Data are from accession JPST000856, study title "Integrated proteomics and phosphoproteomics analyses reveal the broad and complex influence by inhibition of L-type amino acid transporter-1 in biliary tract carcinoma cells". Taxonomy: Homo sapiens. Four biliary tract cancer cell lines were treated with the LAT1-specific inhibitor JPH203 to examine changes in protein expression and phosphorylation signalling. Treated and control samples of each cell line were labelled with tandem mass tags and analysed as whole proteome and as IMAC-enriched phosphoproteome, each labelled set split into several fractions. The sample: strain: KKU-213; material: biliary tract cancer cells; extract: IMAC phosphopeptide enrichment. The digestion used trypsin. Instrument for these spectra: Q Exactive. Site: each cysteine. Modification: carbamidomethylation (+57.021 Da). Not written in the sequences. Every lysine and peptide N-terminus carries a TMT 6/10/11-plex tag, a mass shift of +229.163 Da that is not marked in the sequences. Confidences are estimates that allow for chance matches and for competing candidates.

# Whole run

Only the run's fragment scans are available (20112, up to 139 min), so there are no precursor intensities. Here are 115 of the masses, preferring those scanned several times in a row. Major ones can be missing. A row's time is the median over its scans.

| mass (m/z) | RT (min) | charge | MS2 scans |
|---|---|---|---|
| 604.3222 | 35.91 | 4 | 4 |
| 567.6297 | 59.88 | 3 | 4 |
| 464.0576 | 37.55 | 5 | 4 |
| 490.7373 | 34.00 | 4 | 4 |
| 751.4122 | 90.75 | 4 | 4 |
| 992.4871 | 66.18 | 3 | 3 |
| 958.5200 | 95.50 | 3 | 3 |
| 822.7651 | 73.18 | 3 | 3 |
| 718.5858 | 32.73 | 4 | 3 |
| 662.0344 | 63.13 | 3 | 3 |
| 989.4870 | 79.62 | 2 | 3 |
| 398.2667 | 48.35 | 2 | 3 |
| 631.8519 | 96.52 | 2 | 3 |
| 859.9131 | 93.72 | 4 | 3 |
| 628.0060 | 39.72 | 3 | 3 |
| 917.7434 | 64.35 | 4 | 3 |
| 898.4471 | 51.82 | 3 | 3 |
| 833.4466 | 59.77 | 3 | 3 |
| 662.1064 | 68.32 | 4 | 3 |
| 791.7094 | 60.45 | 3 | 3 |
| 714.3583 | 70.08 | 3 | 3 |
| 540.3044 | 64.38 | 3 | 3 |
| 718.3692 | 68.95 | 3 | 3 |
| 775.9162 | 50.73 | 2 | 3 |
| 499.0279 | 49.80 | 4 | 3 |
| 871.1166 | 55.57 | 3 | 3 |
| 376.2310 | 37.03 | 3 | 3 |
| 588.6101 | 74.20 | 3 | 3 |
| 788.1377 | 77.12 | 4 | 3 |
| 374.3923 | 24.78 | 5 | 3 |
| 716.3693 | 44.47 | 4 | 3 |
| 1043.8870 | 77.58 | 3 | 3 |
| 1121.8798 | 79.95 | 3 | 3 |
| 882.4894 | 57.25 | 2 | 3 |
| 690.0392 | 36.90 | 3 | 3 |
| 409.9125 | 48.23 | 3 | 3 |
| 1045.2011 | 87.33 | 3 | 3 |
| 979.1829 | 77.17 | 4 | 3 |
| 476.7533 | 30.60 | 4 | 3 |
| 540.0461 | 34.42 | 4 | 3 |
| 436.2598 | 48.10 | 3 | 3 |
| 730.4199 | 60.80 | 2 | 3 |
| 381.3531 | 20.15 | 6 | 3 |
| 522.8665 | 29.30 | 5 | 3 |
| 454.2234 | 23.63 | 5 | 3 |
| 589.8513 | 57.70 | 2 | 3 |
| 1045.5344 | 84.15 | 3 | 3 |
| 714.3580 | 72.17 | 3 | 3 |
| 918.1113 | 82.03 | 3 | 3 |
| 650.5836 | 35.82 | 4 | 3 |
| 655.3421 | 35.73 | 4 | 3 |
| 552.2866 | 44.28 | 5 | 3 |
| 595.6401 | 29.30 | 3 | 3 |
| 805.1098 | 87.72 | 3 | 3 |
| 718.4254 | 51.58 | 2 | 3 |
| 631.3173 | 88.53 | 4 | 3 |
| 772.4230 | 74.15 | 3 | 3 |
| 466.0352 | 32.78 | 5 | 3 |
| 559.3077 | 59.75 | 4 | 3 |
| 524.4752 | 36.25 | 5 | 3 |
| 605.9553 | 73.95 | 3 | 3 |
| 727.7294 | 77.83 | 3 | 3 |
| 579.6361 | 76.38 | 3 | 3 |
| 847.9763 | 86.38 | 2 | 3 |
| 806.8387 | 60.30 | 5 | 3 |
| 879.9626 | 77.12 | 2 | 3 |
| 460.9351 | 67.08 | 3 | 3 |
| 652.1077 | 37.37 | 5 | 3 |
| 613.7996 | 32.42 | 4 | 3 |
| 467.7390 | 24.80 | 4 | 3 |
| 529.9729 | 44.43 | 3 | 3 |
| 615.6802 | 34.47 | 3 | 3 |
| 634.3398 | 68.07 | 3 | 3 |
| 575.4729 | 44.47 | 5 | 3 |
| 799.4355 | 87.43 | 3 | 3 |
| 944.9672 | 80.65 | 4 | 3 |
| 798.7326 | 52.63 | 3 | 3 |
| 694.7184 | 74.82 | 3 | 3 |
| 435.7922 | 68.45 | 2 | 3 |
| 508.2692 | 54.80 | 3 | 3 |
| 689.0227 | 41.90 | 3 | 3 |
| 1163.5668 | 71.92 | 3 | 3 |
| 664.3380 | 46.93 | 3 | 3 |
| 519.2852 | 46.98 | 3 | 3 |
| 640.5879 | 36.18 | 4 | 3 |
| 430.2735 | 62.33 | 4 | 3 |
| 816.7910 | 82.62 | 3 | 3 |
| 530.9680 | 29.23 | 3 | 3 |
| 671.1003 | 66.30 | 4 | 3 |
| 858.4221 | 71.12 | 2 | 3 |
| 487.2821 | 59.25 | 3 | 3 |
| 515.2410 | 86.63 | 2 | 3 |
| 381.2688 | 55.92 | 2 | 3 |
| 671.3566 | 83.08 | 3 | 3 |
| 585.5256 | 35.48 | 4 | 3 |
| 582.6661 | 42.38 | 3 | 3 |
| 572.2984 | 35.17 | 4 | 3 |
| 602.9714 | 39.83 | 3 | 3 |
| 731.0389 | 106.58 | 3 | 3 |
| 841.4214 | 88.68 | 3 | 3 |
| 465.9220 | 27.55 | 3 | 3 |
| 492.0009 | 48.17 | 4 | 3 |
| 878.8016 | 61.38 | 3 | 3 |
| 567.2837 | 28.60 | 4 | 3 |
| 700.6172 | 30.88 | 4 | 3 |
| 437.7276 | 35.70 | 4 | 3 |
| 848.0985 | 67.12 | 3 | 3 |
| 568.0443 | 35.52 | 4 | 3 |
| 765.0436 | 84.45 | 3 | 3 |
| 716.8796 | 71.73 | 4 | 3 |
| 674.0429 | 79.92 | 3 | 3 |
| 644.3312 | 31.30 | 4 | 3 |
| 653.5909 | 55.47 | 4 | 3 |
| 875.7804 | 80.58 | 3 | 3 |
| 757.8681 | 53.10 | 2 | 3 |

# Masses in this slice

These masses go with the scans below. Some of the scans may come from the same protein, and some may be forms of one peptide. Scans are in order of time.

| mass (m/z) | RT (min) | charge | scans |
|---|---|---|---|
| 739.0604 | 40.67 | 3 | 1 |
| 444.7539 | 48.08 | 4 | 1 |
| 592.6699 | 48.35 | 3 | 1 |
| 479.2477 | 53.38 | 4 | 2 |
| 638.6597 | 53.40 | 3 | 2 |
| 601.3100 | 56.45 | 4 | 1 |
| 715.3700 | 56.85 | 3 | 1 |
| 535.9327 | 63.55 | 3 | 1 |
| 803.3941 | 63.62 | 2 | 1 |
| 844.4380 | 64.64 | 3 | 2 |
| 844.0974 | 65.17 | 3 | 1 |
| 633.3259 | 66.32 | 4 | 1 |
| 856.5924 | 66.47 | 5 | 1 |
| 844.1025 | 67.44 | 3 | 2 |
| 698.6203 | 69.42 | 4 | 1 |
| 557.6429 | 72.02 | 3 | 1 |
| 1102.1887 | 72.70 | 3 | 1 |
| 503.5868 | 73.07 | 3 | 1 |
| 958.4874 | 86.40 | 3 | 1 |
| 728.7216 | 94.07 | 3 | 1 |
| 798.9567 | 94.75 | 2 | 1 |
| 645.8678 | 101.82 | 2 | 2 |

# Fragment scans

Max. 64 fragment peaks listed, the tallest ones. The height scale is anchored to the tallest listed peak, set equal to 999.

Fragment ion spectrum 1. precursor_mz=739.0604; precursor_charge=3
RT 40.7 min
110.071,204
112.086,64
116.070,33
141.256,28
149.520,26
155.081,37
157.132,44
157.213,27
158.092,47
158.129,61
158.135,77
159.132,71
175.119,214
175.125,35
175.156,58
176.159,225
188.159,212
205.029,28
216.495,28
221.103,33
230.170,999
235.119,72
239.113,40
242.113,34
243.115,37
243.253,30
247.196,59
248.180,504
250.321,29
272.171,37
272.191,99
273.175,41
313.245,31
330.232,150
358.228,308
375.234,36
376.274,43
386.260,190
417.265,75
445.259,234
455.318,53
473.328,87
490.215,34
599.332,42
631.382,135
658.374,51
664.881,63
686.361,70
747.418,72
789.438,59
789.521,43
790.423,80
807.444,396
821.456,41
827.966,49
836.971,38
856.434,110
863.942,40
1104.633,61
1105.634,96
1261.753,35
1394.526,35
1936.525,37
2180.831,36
Call: QSPGSTS(ph)PKPPHTLSR (0.80); QSPGST(ph)SPKPPHTLSR (0.15)
Positional isomers that this scan does not fully resolve.
Source protein: Ribosomal RNA-processing protein 8 (RRP8, O43159)
Assignments under the best match:
230.170  tag ion
807.444  y7
358.228  b1
445.259  b2
175.119  y1
110.071  imm. H
330.232  a1
631.382  y9++
856.434  b7-H3PO4
790.423  y7-NH3
417.265  a2
686.361  b5
112.086  imm. R-NH3
789.438  y7-H2O
658.374  a5
158.092  y1-NH3
599.332  b4
821.456  b12-H3PO4++
836.971  y14-H3PO4++
375.234  y3
1261.753  y9
242.113  int. SPG

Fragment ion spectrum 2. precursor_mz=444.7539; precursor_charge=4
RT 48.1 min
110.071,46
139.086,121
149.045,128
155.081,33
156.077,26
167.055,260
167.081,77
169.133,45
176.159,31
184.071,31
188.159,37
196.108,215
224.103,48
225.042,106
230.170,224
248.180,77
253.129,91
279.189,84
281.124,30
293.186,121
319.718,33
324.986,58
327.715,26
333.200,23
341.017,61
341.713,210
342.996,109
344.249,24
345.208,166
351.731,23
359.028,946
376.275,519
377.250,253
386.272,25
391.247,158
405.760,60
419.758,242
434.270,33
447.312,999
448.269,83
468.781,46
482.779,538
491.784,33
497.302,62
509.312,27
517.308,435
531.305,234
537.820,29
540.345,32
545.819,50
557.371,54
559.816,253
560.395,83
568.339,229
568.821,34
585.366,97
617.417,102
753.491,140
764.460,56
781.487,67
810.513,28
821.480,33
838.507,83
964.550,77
Call: RAGAPVGGS(ph)PGLAK (0.99)
Source protein: Helicase SRCAP (SRCAP, Q6ZRS2)
Assignments:
447.312  y2
482.779  b9-H3PO4++
376.275  y1
559.816  b11-H3PO4++
419.758  b7++
531.305  b10-H3PO4++
568.339  b4-NH3
230.170  tag ion
341.713  b5++
391.247  b6++
753.491  a6
293.186  b4++
617.417  y4
585.366  b4
838.507  b7
560.395  y3
448.269  b8++
964.550  b9-H3PO4
781.487  b6
497.302  b3-NH3
764.460  b6-NH3
557.371  a4
821.480  b7-NH3
155.081  int. PG
810.513  a7
386.272  b1
333.200  b5-NH3++

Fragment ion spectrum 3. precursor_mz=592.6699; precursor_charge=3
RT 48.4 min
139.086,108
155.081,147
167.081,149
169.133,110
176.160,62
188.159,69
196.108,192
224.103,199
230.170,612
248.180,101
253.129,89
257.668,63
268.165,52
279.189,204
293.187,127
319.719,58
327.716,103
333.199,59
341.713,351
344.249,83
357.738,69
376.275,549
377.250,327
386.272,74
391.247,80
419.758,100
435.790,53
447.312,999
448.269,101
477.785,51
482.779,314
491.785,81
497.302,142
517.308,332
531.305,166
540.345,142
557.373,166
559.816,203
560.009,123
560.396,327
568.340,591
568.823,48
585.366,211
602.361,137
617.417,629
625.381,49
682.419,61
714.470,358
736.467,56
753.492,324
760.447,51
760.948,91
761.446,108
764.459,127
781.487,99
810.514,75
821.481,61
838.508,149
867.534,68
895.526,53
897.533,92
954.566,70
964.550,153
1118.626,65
Same neutral mass as scan 2, at another charge and at about the same time. Recurring here: scan 2's b6++, b7, b7++, b8++, y1, y2, y3 and y4.
Call: RAGAPVGGS(ph)PGLAK (0.99)
Source protein: Helicase SRCAP (SRCAP, Q6ZRS2)
Assignments:
447.312  y2
617.417  y4
230.170  tag ion
568.340  b4-NH3
376.275  y1
714.470  y5
341.713  b5++
560.396  y3
753.492  a6
482.779  b9-H3PO4++
585.366  b4
559.816  b11-H3PO4++
531.305  b10-H3PO4++
557.373  a4
964.550  b9-H3PO4
838.508  b7
155.081  int. PG
497.302  b3-NH3
764.459  b6-NH3
293.187  b4++
560.009  prec-H3PO4+++
448.269  b8++
419.758  b7++
781.487  b6
897.533  y8-H3PO4
391.247  b6++
810.514  a7
386.272  b1
357.738  y5++
867.534  a8
1118.626  b11-H3PO4
257.668  b3++
821.481  b7-NH3
682.419  b5
333.199  b5-NH3++
895.526  b8
268.165  int. APV

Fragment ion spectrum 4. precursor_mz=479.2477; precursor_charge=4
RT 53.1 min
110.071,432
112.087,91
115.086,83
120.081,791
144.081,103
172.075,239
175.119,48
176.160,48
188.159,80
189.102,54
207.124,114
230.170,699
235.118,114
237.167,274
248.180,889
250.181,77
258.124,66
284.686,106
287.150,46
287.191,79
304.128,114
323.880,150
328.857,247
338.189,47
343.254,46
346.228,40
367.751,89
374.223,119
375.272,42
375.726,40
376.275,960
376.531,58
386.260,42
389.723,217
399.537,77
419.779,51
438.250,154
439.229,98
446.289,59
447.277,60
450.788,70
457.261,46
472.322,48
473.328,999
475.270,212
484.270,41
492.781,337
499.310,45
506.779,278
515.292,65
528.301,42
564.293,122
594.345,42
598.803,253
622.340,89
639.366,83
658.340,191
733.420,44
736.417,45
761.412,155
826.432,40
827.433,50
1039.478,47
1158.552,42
Call: GSTFRPHDS(ph)FPK (0.99)
Source protein: NHS-like protein 3 (NHSL3, Q9P206)
Assignments:
473.328  y2
376.275  y1
120.081  imm. F
230.170  tag ion
110.071  imm. H
506.779  b7++
237.167  y2++
598.803  b9-H3PO4++
389.723  b5++
475.270  b3
761.412  b5-NH3
438.250  b6++
564.293  b8++
374.223  b2
207.124  int. PH-CO
235.118  int. PH
112.087  imm. R-NH3
622.340  b4
287.191  b1
447.277  a3
376.531  b8+++
338.189  b7+++
1039.478  y6
457.261  b3-H2O
594.345  a4
346.228  a2

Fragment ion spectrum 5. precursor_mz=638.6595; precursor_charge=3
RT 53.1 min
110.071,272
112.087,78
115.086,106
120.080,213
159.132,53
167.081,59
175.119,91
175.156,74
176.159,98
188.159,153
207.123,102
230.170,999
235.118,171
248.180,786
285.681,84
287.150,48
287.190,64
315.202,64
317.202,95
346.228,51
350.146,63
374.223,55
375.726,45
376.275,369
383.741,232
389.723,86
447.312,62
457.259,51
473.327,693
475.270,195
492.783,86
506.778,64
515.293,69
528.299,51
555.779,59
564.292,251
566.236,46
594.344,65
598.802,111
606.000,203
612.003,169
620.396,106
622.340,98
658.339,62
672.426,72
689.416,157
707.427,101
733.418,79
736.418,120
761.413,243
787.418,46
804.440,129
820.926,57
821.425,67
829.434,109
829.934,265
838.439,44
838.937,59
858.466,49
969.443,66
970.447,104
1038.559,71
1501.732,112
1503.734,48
The same neutral mass as scan 4, in a different charge state and at about the same time. The peaks in common include scan 4's b2, b3, b4, b5++, b7++, b8++, y1 and y2.
Call: GSTFRPHDS(ph)FPK (0.99)
Source protein: NHS-like protein 3 (NHSL3, Q9P206)
Assignments:
230.170  tag ion
473.327  y2
376.275  y1
110.071  imm. H
564.292  b8++
761.413  b5-NH3
120.080  imm. F
606.000  prec-H3PO4+++
475.270  b3
235.118  int. PH
689.416  y4-H3PO4
804.440  y5-H3PO4
598.802  b9-H3PO4++
620.396  y3
207.123  int. PH-CO
622.340  b4
389.723  b5++
112.087  imm. R-NH3
1038.559  y7-H3PO4
594.344  a4
506.778  b7++
287.190  b1
350.146  int. PHD
555.779  b8-NH3++
374.223  b2
457.259  b3-H2O
346.228  a2
858.466  b6-NH3

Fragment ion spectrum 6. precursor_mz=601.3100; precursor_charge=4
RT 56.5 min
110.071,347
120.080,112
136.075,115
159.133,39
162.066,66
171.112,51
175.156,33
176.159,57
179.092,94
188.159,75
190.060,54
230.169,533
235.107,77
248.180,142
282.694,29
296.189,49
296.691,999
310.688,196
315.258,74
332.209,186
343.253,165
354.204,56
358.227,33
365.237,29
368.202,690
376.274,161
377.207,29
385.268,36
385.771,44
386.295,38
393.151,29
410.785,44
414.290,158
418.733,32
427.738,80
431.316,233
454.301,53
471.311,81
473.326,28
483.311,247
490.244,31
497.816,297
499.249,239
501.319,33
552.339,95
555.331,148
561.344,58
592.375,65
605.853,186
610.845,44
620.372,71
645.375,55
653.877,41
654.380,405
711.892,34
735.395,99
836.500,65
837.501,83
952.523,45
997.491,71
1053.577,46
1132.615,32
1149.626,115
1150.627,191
Call: IAS(ph)HDFDPTDSSSKK (0.99)
Source protein: Rho guanine nucleotide exchange factor 12 (ARHGEF12, Q9NZN5)
Assignments:
368.202  b5-H3PO4++
230.169  tag ion
654.380  y8++
110.071  imm. H
497.816  y5++
483.311  b3-H3PO4
499.249  b7-H3PO4++
310.688  b4-H3PO4++
605.853  y7++
343.253  b1
376.274  y1
414.290  b2
555.331  y6++
120.080  imm. F
735.395  b5-H3PO4
315.258  a1
997.491  b7-H3PO4
620.372  b4-H3PO4
645.375  y8-H2O++
454.301  y4++
410.785  y3++
386.295  a2
711.892  y9++

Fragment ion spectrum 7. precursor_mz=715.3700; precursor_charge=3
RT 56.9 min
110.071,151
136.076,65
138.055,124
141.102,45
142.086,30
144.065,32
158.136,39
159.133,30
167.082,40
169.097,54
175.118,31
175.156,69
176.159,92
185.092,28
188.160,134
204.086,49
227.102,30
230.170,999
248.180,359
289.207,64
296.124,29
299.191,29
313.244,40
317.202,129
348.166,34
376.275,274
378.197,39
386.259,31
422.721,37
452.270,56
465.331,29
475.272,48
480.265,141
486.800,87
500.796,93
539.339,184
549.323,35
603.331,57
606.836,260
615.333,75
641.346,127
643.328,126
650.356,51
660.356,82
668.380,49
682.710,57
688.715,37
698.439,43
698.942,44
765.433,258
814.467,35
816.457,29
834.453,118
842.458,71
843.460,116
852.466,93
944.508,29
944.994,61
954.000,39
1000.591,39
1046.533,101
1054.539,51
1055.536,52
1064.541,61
Call: SYYKPDS(ph)PEYK (0.99)
Source protein: Protein polybromo-1 (PBRM1, Q86U86)
Assignments:
230.170  tag ion
376.275  y1
606.836  b6++
765.433  y4
539.339  y2
480.265  b2
317.202  b1
641.346  b7-H3PO4++
643.328  b3
834.453  y5-H3PO4
1046.533  y7-H3PO4
500.796  b4++
615.333  a3
136.076  imm. Y
289.207  a1
682.710  prec-H3PO4+++
452.270  a2
668.380  y3
1000.591  b4
549.323  b5++

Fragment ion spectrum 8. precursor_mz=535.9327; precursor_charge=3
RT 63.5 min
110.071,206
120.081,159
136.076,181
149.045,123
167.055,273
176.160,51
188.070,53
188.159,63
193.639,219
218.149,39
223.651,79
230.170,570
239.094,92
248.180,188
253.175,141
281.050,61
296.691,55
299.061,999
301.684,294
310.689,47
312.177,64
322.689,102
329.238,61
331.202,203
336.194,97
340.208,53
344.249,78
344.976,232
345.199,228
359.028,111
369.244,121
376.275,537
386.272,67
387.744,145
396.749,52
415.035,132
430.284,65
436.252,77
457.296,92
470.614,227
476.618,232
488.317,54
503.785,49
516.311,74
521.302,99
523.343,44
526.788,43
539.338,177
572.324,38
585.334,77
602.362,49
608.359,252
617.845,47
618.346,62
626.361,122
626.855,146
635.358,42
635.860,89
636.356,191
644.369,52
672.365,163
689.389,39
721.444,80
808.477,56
Call: RFS(ph)SLS(ph)YK (0.90)
Source protein: Phosphoprotein associated with glycosphingolipid-enriched microdomains 1 (PAG1, Q9NWQ8)
Assignments:
230.170  tag ion
376.275  y1
301.684  b3-H3PO4++
608.359  y3-H3PO4
345.199  b4-H3PO4++
193.639  b1++
136.076  imm. Y
539.338  y2
120.081  imm. F
721.444  y4-H3PO4
516.311  b2-NH3
386.272  b1
808.477  y5-H3PO4
602.362  b3-H3PO4
689.389  b4-H3PO4

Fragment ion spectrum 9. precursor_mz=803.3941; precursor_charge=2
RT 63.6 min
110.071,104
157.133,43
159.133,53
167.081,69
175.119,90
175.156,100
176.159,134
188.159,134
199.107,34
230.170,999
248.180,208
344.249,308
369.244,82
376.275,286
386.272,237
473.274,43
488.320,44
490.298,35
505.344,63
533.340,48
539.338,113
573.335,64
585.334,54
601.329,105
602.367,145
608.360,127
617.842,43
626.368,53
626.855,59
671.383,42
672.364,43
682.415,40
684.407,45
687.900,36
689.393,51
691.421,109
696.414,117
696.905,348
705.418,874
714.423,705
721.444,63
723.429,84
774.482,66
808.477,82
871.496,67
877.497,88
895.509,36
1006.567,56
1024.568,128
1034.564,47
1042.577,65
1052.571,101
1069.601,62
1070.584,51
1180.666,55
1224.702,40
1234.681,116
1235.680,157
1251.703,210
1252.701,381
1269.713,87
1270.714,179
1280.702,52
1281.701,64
Same neutral mass as scan 8, in a different charge state and at about the same time. Shared peaks include scan 8's b1, y1 and y2.
Call: RFS(ph)SLS(ph)YK (0.85)
Source protein: Phosphoprotein associated with glycosphingolipid-enriched microdomains 1 (PAG1, Q9NWQ8)
Assignments:
230.170  tag ion
376.275  y1
386.272  b1
602.367  b3-H3PO4
608.360  y3-H3PO4
539.338  y2
808.477  y5-H3PO4
721.444  y4-H3PO4
505.344  a2
689.393  b4-H3PO4
533.340  b2

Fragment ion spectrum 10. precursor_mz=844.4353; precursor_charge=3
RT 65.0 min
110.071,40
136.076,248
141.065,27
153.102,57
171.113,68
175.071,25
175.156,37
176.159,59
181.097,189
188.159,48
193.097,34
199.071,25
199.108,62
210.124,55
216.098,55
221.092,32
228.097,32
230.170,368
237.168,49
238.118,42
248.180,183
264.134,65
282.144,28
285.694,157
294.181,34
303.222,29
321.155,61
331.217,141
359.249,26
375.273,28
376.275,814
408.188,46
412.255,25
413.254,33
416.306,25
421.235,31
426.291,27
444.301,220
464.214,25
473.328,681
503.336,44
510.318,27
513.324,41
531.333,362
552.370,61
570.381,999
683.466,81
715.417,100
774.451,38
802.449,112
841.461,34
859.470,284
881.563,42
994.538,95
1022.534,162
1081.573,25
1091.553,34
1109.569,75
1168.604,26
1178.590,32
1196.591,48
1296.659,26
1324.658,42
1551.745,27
Call: TLSPSSGYSSQSGT(ph)PTLPPK selected as M+1 (0.75); TLSPSSGYSSQS(ph)GTPTLPPK selected as M+1 (0.20)
Positional isomers that this scan does not fully resolve.
Source protein: NHS-like protein 3 (NHSL3, Q9P206)
Assignments under the best match:
570.381  y3
376.275  y1
473.328  y2
230.170  tag ion
531.333  b3
859.470  b7
136.076  imm. Y
444.301  b2
181.097  int. PT-H2O
1022.534  b8
285.694  y3++
331.217  b1
802.449  b6
715.417  b5
994.538  a8
683.466  y4
1109.569  b9
171.113  int. PT-CO
199.108  int. PT
552.370  y3-H2O
216.098  int. SQ
237.168  y2++
1196.591  b10
503.336  a3
1324.658  b11
881.563  y6
513.324  b3-H2O
774.451  a6
841.461  b7-H2O
1091.553  b9-H2O
193.097  int. GY-CO
221.092  int. GY
1178.590  b10-H2O
303.222  a1
426.291  b2-H2O
1551.745  b14-H3PO4
1168.604  a10
359.249  y1-NH3
1296.659  a11
175.071  int. SS
1081.573  a9
416.306  a2

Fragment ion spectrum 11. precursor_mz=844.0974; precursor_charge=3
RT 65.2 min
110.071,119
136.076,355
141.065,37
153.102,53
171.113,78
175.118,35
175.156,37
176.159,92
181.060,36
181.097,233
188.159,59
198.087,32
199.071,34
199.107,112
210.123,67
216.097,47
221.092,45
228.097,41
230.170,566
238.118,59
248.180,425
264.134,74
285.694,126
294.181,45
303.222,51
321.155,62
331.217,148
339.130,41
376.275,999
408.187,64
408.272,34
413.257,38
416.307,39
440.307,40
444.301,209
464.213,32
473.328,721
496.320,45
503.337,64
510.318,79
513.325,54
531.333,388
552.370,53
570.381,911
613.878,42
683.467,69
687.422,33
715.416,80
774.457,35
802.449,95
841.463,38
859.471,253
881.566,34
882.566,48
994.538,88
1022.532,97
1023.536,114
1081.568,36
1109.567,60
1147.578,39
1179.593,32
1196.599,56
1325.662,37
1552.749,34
Call: TLSPSSGYSSQSGT(ph)PTLPPK (0.70); TLSPSSGYSSQS(ph)GTPTLPPK (0.25)
Positional isomers that this scan does not fully resolve.
Source protein: NHS-like protein 3 (NHSL3, Q9P206)
Assignments under the best match:
376.275  y1
570.381  y3
473.328  y2
230.170  tag ion
531.333  b3
136.076  imm. Y
859.471  b7
181.097  int. PT-H2O
444.301  b2
331.217  b1
285.694  y3++
1023.536  b8 M+1
199.107  int. PT
1022.532  b8
802.449  b6
994.538  a8
715.416  b5
171.113  int. PT-CO
683.467  y4
503.337  a3
1109.567  b9
1196.599  b10
513.325  b3-H2O
552.370  y3-H2O
303.222  a1
216.097  int. SQ
221.092  int. GY
416.307  a2
841.463  b7-H2O
1081.568  a9
774.457  a6
881.566  y6
687.422  a5
198.087  int. SQ-H2O

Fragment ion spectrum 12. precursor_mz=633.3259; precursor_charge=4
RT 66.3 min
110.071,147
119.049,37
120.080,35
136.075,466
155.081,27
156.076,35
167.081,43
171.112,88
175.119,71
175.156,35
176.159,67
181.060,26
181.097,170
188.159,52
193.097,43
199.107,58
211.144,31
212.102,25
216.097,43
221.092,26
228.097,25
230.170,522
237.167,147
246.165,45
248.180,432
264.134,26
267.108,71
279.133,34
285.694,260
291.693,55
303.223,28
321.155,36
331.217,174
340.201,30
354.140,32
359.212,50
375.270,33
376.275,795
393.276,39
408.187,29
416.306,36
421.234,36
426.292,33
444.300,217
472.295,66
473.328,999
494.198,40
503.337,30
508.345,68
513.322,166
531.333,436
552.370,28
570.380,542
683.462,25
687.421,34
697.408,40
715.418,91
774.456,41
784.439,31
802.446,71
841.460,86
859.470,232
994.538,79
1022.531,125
Call: TLSPSSGYSSQSGT(ph)PTLPPK (0.60); TLSPSSGYSS(ph)QSGTPTLPPK (0.10); TLSPSSGYSSQS(ph)GTPTLPPK (0.10); TLSPSSGYS(ph)SQSGTPTLPPK (0.10)
Positional isomers that this scan does not fully resolve.
Source protein: NHS-like protein 3 (NHSL3, Q9P206)
Assignments under the best match:
473.328  y2
376.275  y1
570.380  y3
230.170  tag ion
136.075  imm. Y
531.333  b3
285.694  y3++
859.470  b7
444.300  b2
331.217  b1
181.097  int. PT-H2O
513.322  b3-H2O
237.167  y2++
1022.531  b8
715.418  b5
171.112  int. PT-CO
841.460  b7-H2O
994.538  a8
802.446  b6
199.107  int. PT
216.097  int. SQ
193.097  int. GY-CO
774.456  a6
697.408  b5-H2O
416.306  a2
687.421  a5
426.292  b2-H2O
211.144  int. LP
784.439  b6-H2O
503.337  a3
552.370  y3-H2O
303.223  a1
221.092  int. GY
683.462  y4

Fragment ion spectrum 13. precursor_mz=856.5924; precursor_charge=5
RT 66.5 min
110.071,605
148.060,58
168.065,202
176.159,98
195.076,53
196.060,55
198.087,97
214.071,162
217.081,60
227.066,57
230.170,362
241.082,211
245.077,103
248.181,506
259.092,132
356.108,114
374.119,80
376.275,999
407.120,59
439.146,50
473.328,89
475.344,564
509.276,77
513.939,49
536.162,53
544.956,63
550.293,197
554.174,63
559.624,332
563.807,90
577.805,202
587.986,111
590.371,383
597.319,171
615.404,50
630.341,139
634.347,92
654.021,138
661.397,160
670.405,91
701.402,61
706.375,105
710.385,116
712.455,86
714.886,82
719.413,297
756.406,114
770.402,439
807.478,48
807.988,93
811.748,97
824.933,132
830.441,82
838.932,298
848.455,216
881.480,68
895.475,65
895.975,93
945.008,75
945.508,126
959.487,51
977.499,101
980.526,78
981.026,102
Call: not identified

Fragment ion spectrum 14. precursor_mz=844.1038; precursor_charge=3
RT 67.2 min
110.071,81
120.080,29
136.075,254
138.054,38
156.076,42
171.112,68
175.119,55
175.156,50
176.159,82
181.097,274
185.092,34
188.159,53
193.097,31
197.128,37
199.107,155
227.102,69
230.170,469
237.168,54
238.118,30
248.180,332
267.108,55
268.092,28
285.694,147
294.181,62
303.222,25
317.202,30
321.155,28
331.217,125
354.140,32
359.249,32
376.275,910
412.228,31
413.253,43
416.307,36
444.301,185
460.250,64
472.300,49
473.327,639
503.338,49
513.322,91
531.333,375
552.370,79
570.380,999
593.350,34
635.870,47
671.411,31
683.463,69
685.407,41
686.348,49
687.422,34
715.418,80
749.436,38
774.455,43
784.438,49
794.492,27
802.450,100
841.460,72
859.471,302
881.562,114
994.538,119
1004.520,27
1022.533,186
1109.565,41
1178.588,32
Call: TLSPSSGYSSQSGT(ph)PTLPPK (0.60); TLSPSSGYSSQS(ph)GTPTLPPK (0.20); TLSPSSGYSS(ph)QSGTPTLPPK (0.15)
Positional isomers that this scan does not fully resolve.
Source protein: NHS-like protein 3 (NHSL3, Q9P206)
Assignments under the best match:
570.380  y3
376.275  y1
473.327  y2
230.170  tag ion
531.333  b3
859.471  b7
181.097  int. PT-H2O
136.075  imm. Y
1022.533  b8
444.301  b2
199.107  int. PT
285.694  y3++
331.217  b1
994.538  a8
881.562  y6
802.450  b6
513.322  b3-H2O
715.418  b5
552.370  y3-H2O
841.460  b7-H2O
683.463  y4
171.112  int. PT-CO
237.168  y2++
503.338  a3
784.438  b6-H2O
774.455  a6
1109.565  b9
416.307  a2
185.092  int. SP
687.422  a5
359.249  y1-NH3
1178.588  b10-H2O
1004.520  b8-H2O
303.222  a1

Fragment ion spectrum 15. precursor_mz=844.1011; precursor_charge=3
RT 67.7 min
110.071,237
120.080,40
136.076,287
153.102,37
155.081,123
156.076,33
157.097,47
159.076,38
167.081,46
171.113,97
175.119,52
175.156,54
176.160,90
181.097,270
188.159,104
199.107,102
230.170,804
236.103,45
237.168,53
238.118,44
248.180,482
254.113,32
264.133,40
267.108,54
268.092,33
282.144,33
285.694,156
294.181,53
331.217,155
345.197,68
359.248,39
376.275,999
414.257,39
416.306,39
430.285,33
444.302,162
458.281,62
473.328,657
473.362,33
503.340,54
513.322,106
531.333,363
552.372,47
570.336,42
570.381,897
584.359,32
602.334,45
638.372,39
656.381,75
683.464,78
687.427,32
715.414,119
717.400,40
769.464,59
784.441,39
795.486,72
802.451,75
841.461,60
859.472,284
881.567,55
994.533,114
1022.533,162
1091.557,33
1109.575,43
Call: TLSPSSGYSSQSGT(ph)PTLPPK (0.65); TLSPSSGYSSQS(ph)GTPTLPPK (0.20); TLSPSSGYSS(ph)QSGTPTLPPK (0.10)
Positional isomers that this scan does not fully resolve.
Source protein: NHS-like protein 3 (NHSL3, Q9P206)
Assignments under the best match:
376.275  y1
570.381  y3
230.170  tag ion
473.328  y2
531.333  b3
136.076  imm. Y
859.472  b7
181.097  int. PT-H2O
444.302  b2
1022.533  b8
285.694  y3++
331.217  b1
715.414  b5
994.533  a8
513.322  b3-H2O
199.107  int. PT
171.113  int. PT-CO
683.464  y4
802.451  b6
841.461  b7-H2O
881.567  y6
503.340  a3
237.168  y2++
552.372  y3-H2O
1109.575  b9
359.248  y1-NH3
784.441  b6-H2O
416.306  a2
1091.557  b9-H2O
687.427  a5

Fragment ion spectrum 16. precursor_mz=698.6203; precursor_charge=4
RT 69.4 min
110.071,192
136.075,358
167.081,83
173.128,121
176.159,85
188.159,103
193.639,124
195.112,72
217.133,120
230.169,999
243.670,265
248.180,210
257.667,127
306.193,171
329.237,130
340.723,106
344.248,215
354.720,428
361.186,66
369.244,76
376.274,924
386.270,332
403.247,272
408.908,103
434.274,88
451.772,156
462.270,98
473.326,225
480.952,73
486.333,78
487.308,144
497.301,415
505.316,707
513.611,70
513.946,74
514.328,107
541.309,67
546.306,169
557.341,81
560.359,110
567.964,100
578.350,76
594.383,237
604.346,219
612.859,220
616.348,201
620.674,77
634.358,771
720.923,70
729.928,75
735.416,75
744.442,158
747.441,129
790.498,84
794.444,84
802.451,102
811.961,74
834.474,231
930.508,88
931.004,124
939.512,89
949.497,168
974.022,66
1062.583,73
Call: RQPPPPPRS(ph)PFYLDSLEEK (0.99)
Source protein: Helicase SRCAP (SRCAP, Q6ZRS2)
Assignments:
230.169  tag ion
376.274  y1
634.358  y3
505.316  y2
354.720  b4++
497.301  b2-NH3
136.075  imm. Y
386.270  b1
403.247  b5++
834.474  y5
612.859  b9-H3PO4++
616.348  y3-H2O
306.193  b3++
949.497  y6
451.772  b6++
487.308  y2-H2O
747.441  y4
257.667  b2++
931.004  b14-H3PO4++ M+1
193.639  b1++
514.328  b2
930.508  b14-H3PO4++
486.333  a2
578.350  b8++
1062.583  y7
195.112  int. PP
974.022  b15-H3PO4++

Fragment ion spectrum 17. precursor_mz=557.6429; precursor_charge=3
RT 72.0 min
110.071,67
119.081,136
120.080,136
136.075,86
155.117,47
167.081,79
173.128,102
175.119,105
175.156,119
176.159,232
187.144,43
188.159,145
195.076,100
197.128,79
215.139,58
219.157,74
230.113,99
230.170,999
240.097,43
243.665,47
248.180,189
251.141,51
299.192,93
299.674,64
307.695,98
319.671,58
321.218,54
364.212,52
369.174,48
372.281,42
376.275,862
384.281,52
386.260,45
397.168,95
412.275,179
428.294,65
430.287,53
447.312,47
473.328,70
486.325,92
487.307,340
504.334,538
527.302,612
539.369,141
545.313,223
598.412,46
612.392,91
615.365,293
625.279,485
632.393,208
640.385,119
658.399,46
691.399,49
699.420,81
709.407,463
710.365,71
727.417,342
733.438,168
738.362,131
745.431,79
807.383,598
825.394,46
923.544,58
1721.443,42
Call: S(ph)LDLSITQQK (0.99)
Source protein: Protein TESPA1 (TESPA1, A2RU30)
Assignments:
230.170  tag ion
376.275  y1
527.302  b3-H3PO4
807.383  b5-H2O
504.334  y2
625.279  b3
727.417  b5-H3PO4
487.307  y2-NH3
615.365  y3-NH3
632.393  y3
412.275  b2-H3PO4
733.438  y4
738.362  b4
640.385  b4-H3PO4
230.113  int. TQ
397.168  b1
486.325  y2-H2O
197.128  int. IT-H2O
710.365  a4
215.139  int. IT
369.174  a1
825.394  b5
187.144  int. IT-CO

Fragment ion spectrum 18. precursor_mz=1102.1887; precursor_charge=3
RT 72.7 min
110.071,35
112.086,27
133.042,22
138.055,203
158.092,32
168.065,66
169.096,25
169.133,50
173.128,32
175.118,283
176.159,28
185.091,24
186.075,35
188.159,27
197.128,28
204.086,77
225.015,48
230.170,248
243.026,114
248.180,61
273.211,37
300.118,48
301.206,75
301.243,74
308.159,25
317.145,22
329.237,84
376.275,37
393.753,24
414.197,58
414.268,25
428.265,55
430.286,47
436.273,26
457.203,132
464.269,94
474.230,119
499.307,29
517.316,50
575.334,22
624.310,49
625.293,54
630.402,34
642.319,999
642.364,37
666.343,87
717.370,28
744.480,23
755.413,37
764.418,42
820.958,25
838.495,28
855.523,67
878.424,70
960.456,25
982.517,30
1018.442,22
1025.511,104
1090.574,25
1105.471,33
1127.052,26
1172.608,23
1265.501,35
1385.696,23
Call: VTSLRS(ph)PGASVSSSLTSLCSSSSDPAPSDR (0.80)
Source protein: NHS-like protein 3 (NHSL3, Q9P206), if the peptide is right
Assignments:
642.319  y6
175.118  y1
230.170  tag ion
457.203  y4-NH3
474.230  y4
329.237  b1
301.243  a1
855.523  b6-H3PO4
428.265  b6-H3PO4++
625.293  y6-NH3
517.316  b3
624.310  y6-H2O
300.118  int. SDP
430.286  b2
764.418  b14-H3PO4++
1265.501  y12
630.402  b4
1105.471  y11
158.092  y1-NH3
499.307  b3-H2O
717.370  b12-H2O++
112.086  imm. R-NH3
820.958  b15-H3PO4++
169.096  int. PA
393.753  b5++
185.091  int. PS
133.042  imm. C(cam)
1018.442  y10

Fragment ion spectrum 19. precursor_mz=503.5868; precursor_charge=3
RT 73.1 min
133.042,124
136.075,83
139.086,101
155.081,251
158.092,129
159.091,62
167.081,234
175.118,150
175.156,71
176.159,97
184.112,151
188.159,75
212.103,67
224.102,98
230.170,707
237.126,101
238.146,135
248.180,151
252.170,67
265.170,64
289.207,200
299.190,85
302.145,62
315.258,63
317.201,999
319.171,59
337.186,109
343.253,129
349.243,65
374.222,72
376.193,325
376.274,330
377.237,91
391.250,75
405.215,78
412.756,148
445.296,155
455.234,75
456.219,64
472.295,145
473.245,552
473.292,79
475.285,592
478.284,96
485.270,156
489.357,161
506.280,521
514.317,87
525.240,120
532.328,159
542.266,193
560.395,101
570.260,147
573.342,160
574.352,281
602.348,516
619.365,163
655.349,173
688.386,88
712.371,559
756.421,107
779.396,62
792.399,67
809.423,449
Call: SWVPGLS(ph)PGGSR (0.99)
Source protein: NHS-like protein 3 (NHSL3, Q9P206)
Assignments:
317.201  b1
230.170  tag ion
475.285  a2
712.371  y8-H3PO4
473.245  y5
602.348  b3
809.423  y9-H3PO4
376.193  y4
574.352  a3
155.081  int. PG
289.207  a1
542.266  y6-H3PO4
655.349  y7-H3PO4
485.270  b2-H2O
175.118  y1
158.092  y1-NH3
756.421  b5
237.126  y5++
405.215  y9-H3PO4++
455.234  y5-H2O
212.103  int. PGG
456.219  y5-NH3
302.145  y3-NH3
159.091  imm. W
319.171  y3

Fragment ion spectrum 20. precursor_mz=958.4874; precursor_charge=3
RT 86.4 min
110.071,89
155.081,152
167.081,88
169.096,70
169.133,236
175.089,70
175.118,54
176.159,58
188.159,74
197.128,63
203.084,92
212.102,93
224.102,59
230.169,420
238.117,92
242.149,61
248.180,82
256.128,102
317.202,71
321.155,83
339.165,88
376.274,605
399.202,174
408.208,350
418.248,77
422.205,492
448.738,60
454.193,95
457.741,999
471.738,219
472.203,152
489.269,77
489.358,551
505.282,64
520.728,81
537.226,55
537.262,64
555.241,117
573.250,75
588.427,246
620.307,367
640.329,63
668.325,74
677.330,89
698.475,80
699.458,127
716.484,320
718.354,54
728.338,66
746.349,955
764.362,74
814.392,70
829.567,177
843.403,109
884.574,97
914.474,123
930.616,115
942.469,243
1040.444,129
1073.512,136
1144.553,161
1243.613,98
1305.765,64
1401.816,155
Call: STSDGS(ph)PVMAVMPGTTDTIQVLK (0.99)
Source protein: Endoribonuclease Dicer (DICER1, Q9UPY3)
Assignments:
746.349  b6-H3PO4
376.274  y1
489.358  y2
230.169  tag ion
620.307  b4
716.484  y4
588.427  y3
942.469  b8-H3PO4
169.133  int. PV-CO
829.567  y5
399.202  int. PVMA
1144.553  b10-H3PO4
1401.816  y11
155.081  int. PG
472.203  int. PGTTD
1073.512  b9-H3PO4
1040.444  b8
699.458  y4-NH3
930.616  y6
843.403  b7-H3PO4
256.128  int. PGT
1243.613  b11-H3PO4
238.117  int. PGT-H2O
203.084  int. MA
677.330  b5
698.475  y4-H2O
418.248  b2
573.250  int. PGTTDT
317.202  b1
175.089  int. MA-CO
505.282  b3
197.128  int. PV
242.149  int. IQ

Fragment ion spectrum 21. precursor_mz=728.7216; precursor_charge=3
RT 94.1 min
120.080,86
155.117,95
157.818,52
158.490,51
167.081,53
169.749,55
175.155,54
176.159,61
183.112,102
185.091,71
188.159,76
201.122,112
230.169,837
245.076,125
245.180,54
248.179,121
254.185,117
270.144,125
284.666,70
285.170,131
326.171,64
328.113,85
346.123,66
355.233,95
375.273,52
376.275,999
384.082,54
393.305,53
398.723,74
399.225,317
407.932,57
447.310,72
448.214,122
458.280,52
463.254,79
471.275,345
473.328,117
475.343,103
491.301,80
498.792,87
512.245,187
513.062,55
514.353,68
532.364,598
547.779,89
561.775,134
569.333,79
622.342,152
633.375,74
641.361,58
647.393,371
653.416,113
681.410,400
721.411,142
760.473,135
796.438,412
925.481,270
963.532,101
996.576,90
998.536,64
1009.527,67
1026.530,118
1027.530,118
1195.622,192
Call: RNS(ph)LDQVVLEVMDK (0.99)
Source protein: Protein TESPA1 (TESPA1, A2RU30)
Assignments:
376.275  y1
230.169  tag ion
399.225  b5-H3PO4++
512.245  b6++
622.342  y3
721.411  y4
561.775  b7++
285.170  b3-H3PO4++
448.214  b5++
963.532  y6
491.301  y2
569.333  b3-H3PO4
463.254  b6-H3PO4++

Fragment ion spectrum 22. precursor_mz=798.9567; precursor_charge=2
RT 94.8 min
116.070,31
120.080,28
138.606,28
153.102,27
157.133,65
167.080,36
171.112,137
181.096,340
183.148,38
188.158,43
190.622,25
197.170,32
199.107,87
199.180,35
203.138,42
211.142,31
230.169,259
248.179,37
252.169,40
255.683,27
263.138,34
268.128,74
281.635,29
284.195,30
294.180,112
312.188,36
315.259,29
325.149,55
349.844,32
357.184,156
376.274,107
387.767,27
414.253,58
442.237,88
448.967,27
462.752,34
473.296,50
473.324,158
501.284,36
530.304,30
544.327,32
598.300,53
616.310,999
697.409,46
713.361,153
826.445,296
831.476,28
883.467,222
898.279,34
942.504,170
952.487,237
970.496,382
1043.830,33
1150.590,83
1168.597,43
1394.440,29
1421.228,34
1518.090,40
Call: PSSDPLGSPTLLAL (0.99)
Source protein: Fos-related antigen 1 (FOSL1, P15407)
Assignments:
616.310  b4
970.496  b8
181.096  int. PT-H2O
826.445  b6
230.169  tag ion
952.487  b8-H2O
883.467  b7
942.504  a8
713.361  b5
171.112  int. LG
294.180  int. PTL-H2O
199.107  int. PT
1150.590  b10-H2O
414.253  b2
598.300  b4-H2O
1168.597  b10
203.138  y2
183.148  int. PL-CO
312.188  int. PTL
501.284  b3
211.142  int. PL

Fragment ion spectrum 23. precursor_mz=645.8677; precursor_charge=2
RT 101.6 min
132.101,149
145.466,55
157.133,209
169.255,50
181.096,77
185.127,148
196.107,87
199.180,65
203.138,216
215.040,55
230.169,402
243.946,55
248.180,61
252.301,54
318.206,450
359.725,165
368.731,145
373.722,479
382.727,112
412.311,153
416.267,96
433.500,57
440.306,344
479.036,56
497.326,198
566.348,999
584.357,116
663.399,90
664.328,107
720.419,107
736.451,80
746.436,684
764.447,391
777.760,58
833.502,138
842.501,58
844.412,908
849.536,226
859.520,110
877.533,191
Call: PLGS(ph)PTLLAL (0.98)
Source protein: Fos-related antigen 1 (FOSL1, P15407)
Assignments:
566.348  b4-H3PO4
844.412  b6-H2O
230.169  tag ion
764.447  b6-H3PO4
440.306  b2
203.138  y2
497.326  b3
877.533  b7-H3PO4
412.311  a2
132.101  y1
185.127  y2-H2O
664.328  b4
663.399  b5-H3PO4

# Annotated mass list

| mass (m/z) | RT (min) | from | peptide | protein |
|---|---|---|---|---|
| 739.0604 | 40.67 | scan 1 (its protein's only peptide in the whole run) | QSPGSTS(ph)PKPPHTLSR (site uncertain) | RRP8 (rests on one peptide) |
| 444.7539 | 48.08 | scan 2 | RAGAPVGGS(ph)PGLAK | SRCAP |
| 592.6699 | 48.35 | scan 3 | RAGAPVGGS(ph)PGLAK | SRCAP |
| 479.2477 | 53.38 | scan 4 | GSTFRPHDS(ph)FPK | NHSL3 |
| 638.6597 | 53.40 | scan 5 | GSTFRPHDS(ph)FPK | NHSL3 |
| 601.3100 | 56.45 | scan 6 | IAS(ph)HDFDPTDSSSKK | ARHGEF12 |
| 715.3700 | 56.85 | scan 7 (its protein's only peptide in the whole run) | SYYKPDS(ph)PEYK | PBRM1 (rests on one peptide) |
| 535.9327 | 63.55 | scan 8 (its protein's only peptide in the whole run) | RFS(ph)SLS(ph)YK | PAG1 (rests on one peptide) |
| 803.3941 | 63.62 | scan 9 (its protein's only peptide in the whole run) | RFS(ph)SLS(ph)YK | PAG1 (rests on one peptide) |
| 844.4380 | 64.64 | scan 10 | TLSPSSGYSSQSGT(ph)PTLPPK selected as M+1 (site uncertain) | NHSL3 |
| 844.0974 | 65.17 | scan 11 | TLSPSSGYSSQSGT(ph)PTLPPK (site uncertain) | NHSL3 |
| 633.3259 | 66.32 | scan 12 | TLSPSSGYSSQSGT(ph)PTLPPK (site uncertain) | NHSL3 |
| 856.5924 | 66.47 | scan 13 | no label | - |
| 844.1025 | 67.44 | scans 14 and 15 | TLSPSSGYSSQSGT(ph)PTLPPK (site uncertain) | NHSL3 |
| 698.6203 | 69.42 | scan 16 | RQPPPPPRS(ph)PFYLDSLEEK | SRCAP |
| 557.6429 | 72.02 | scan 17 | S(ph)LDLSITQQK | TESPA1 |
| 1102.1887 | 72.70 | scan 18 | VTSLRS(ph)PGASVSSSLTSLCSSSSDPAPSDR (uncertain) | NHSL3, if the peptide is right |
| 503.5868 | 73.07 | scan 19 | SWVPGLS(ph)PGGSR | NHSL3 |
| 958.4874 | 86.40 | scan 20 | STSDGS(ph)PVMAVMPGTTDTIQVLK | DICER1 |
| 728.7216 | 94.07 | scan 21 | RNS(ph)LDQVVLEVMDK | TESPA1 |
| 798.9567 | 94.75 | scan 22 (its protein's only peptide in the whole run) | PSSDPLGSPTLLAL | FOSL1 (rests on one peptide) |
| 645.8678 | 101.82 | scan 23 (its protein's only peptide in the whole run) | PLGS(ph)PTLLAL | FOSL1 (rests on one peptide) |

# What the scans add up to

- Scans 2, 3 and 16: 2 peptides of Helicase SRCAP (SRCAP, Q6ZRS2). These scans cover residues 1874-1892 and 3140-3153 of its 3230 residues.
- Scans 4, 5, 10, 11, 12, 14, 15 and 19: 3 peptides of NHS-like protein 3 (NHSL3, Q9P206). These scans cover residues 137-148, 498-509 and 518-537 of its 1035 residues. Scan 18 may belong here too.
- Scans 17 and 21: 2 peptides of Protein TESPA1 (TESPA1, A2RU30). These scans cover residues 309-322 and 454-463 of its 521 residues.
- Scans 22 and 23: 2 peptides of Fos-related antigen 1 (FOSL1, P15407). These scans cover residues 258-271 of its 271 residues.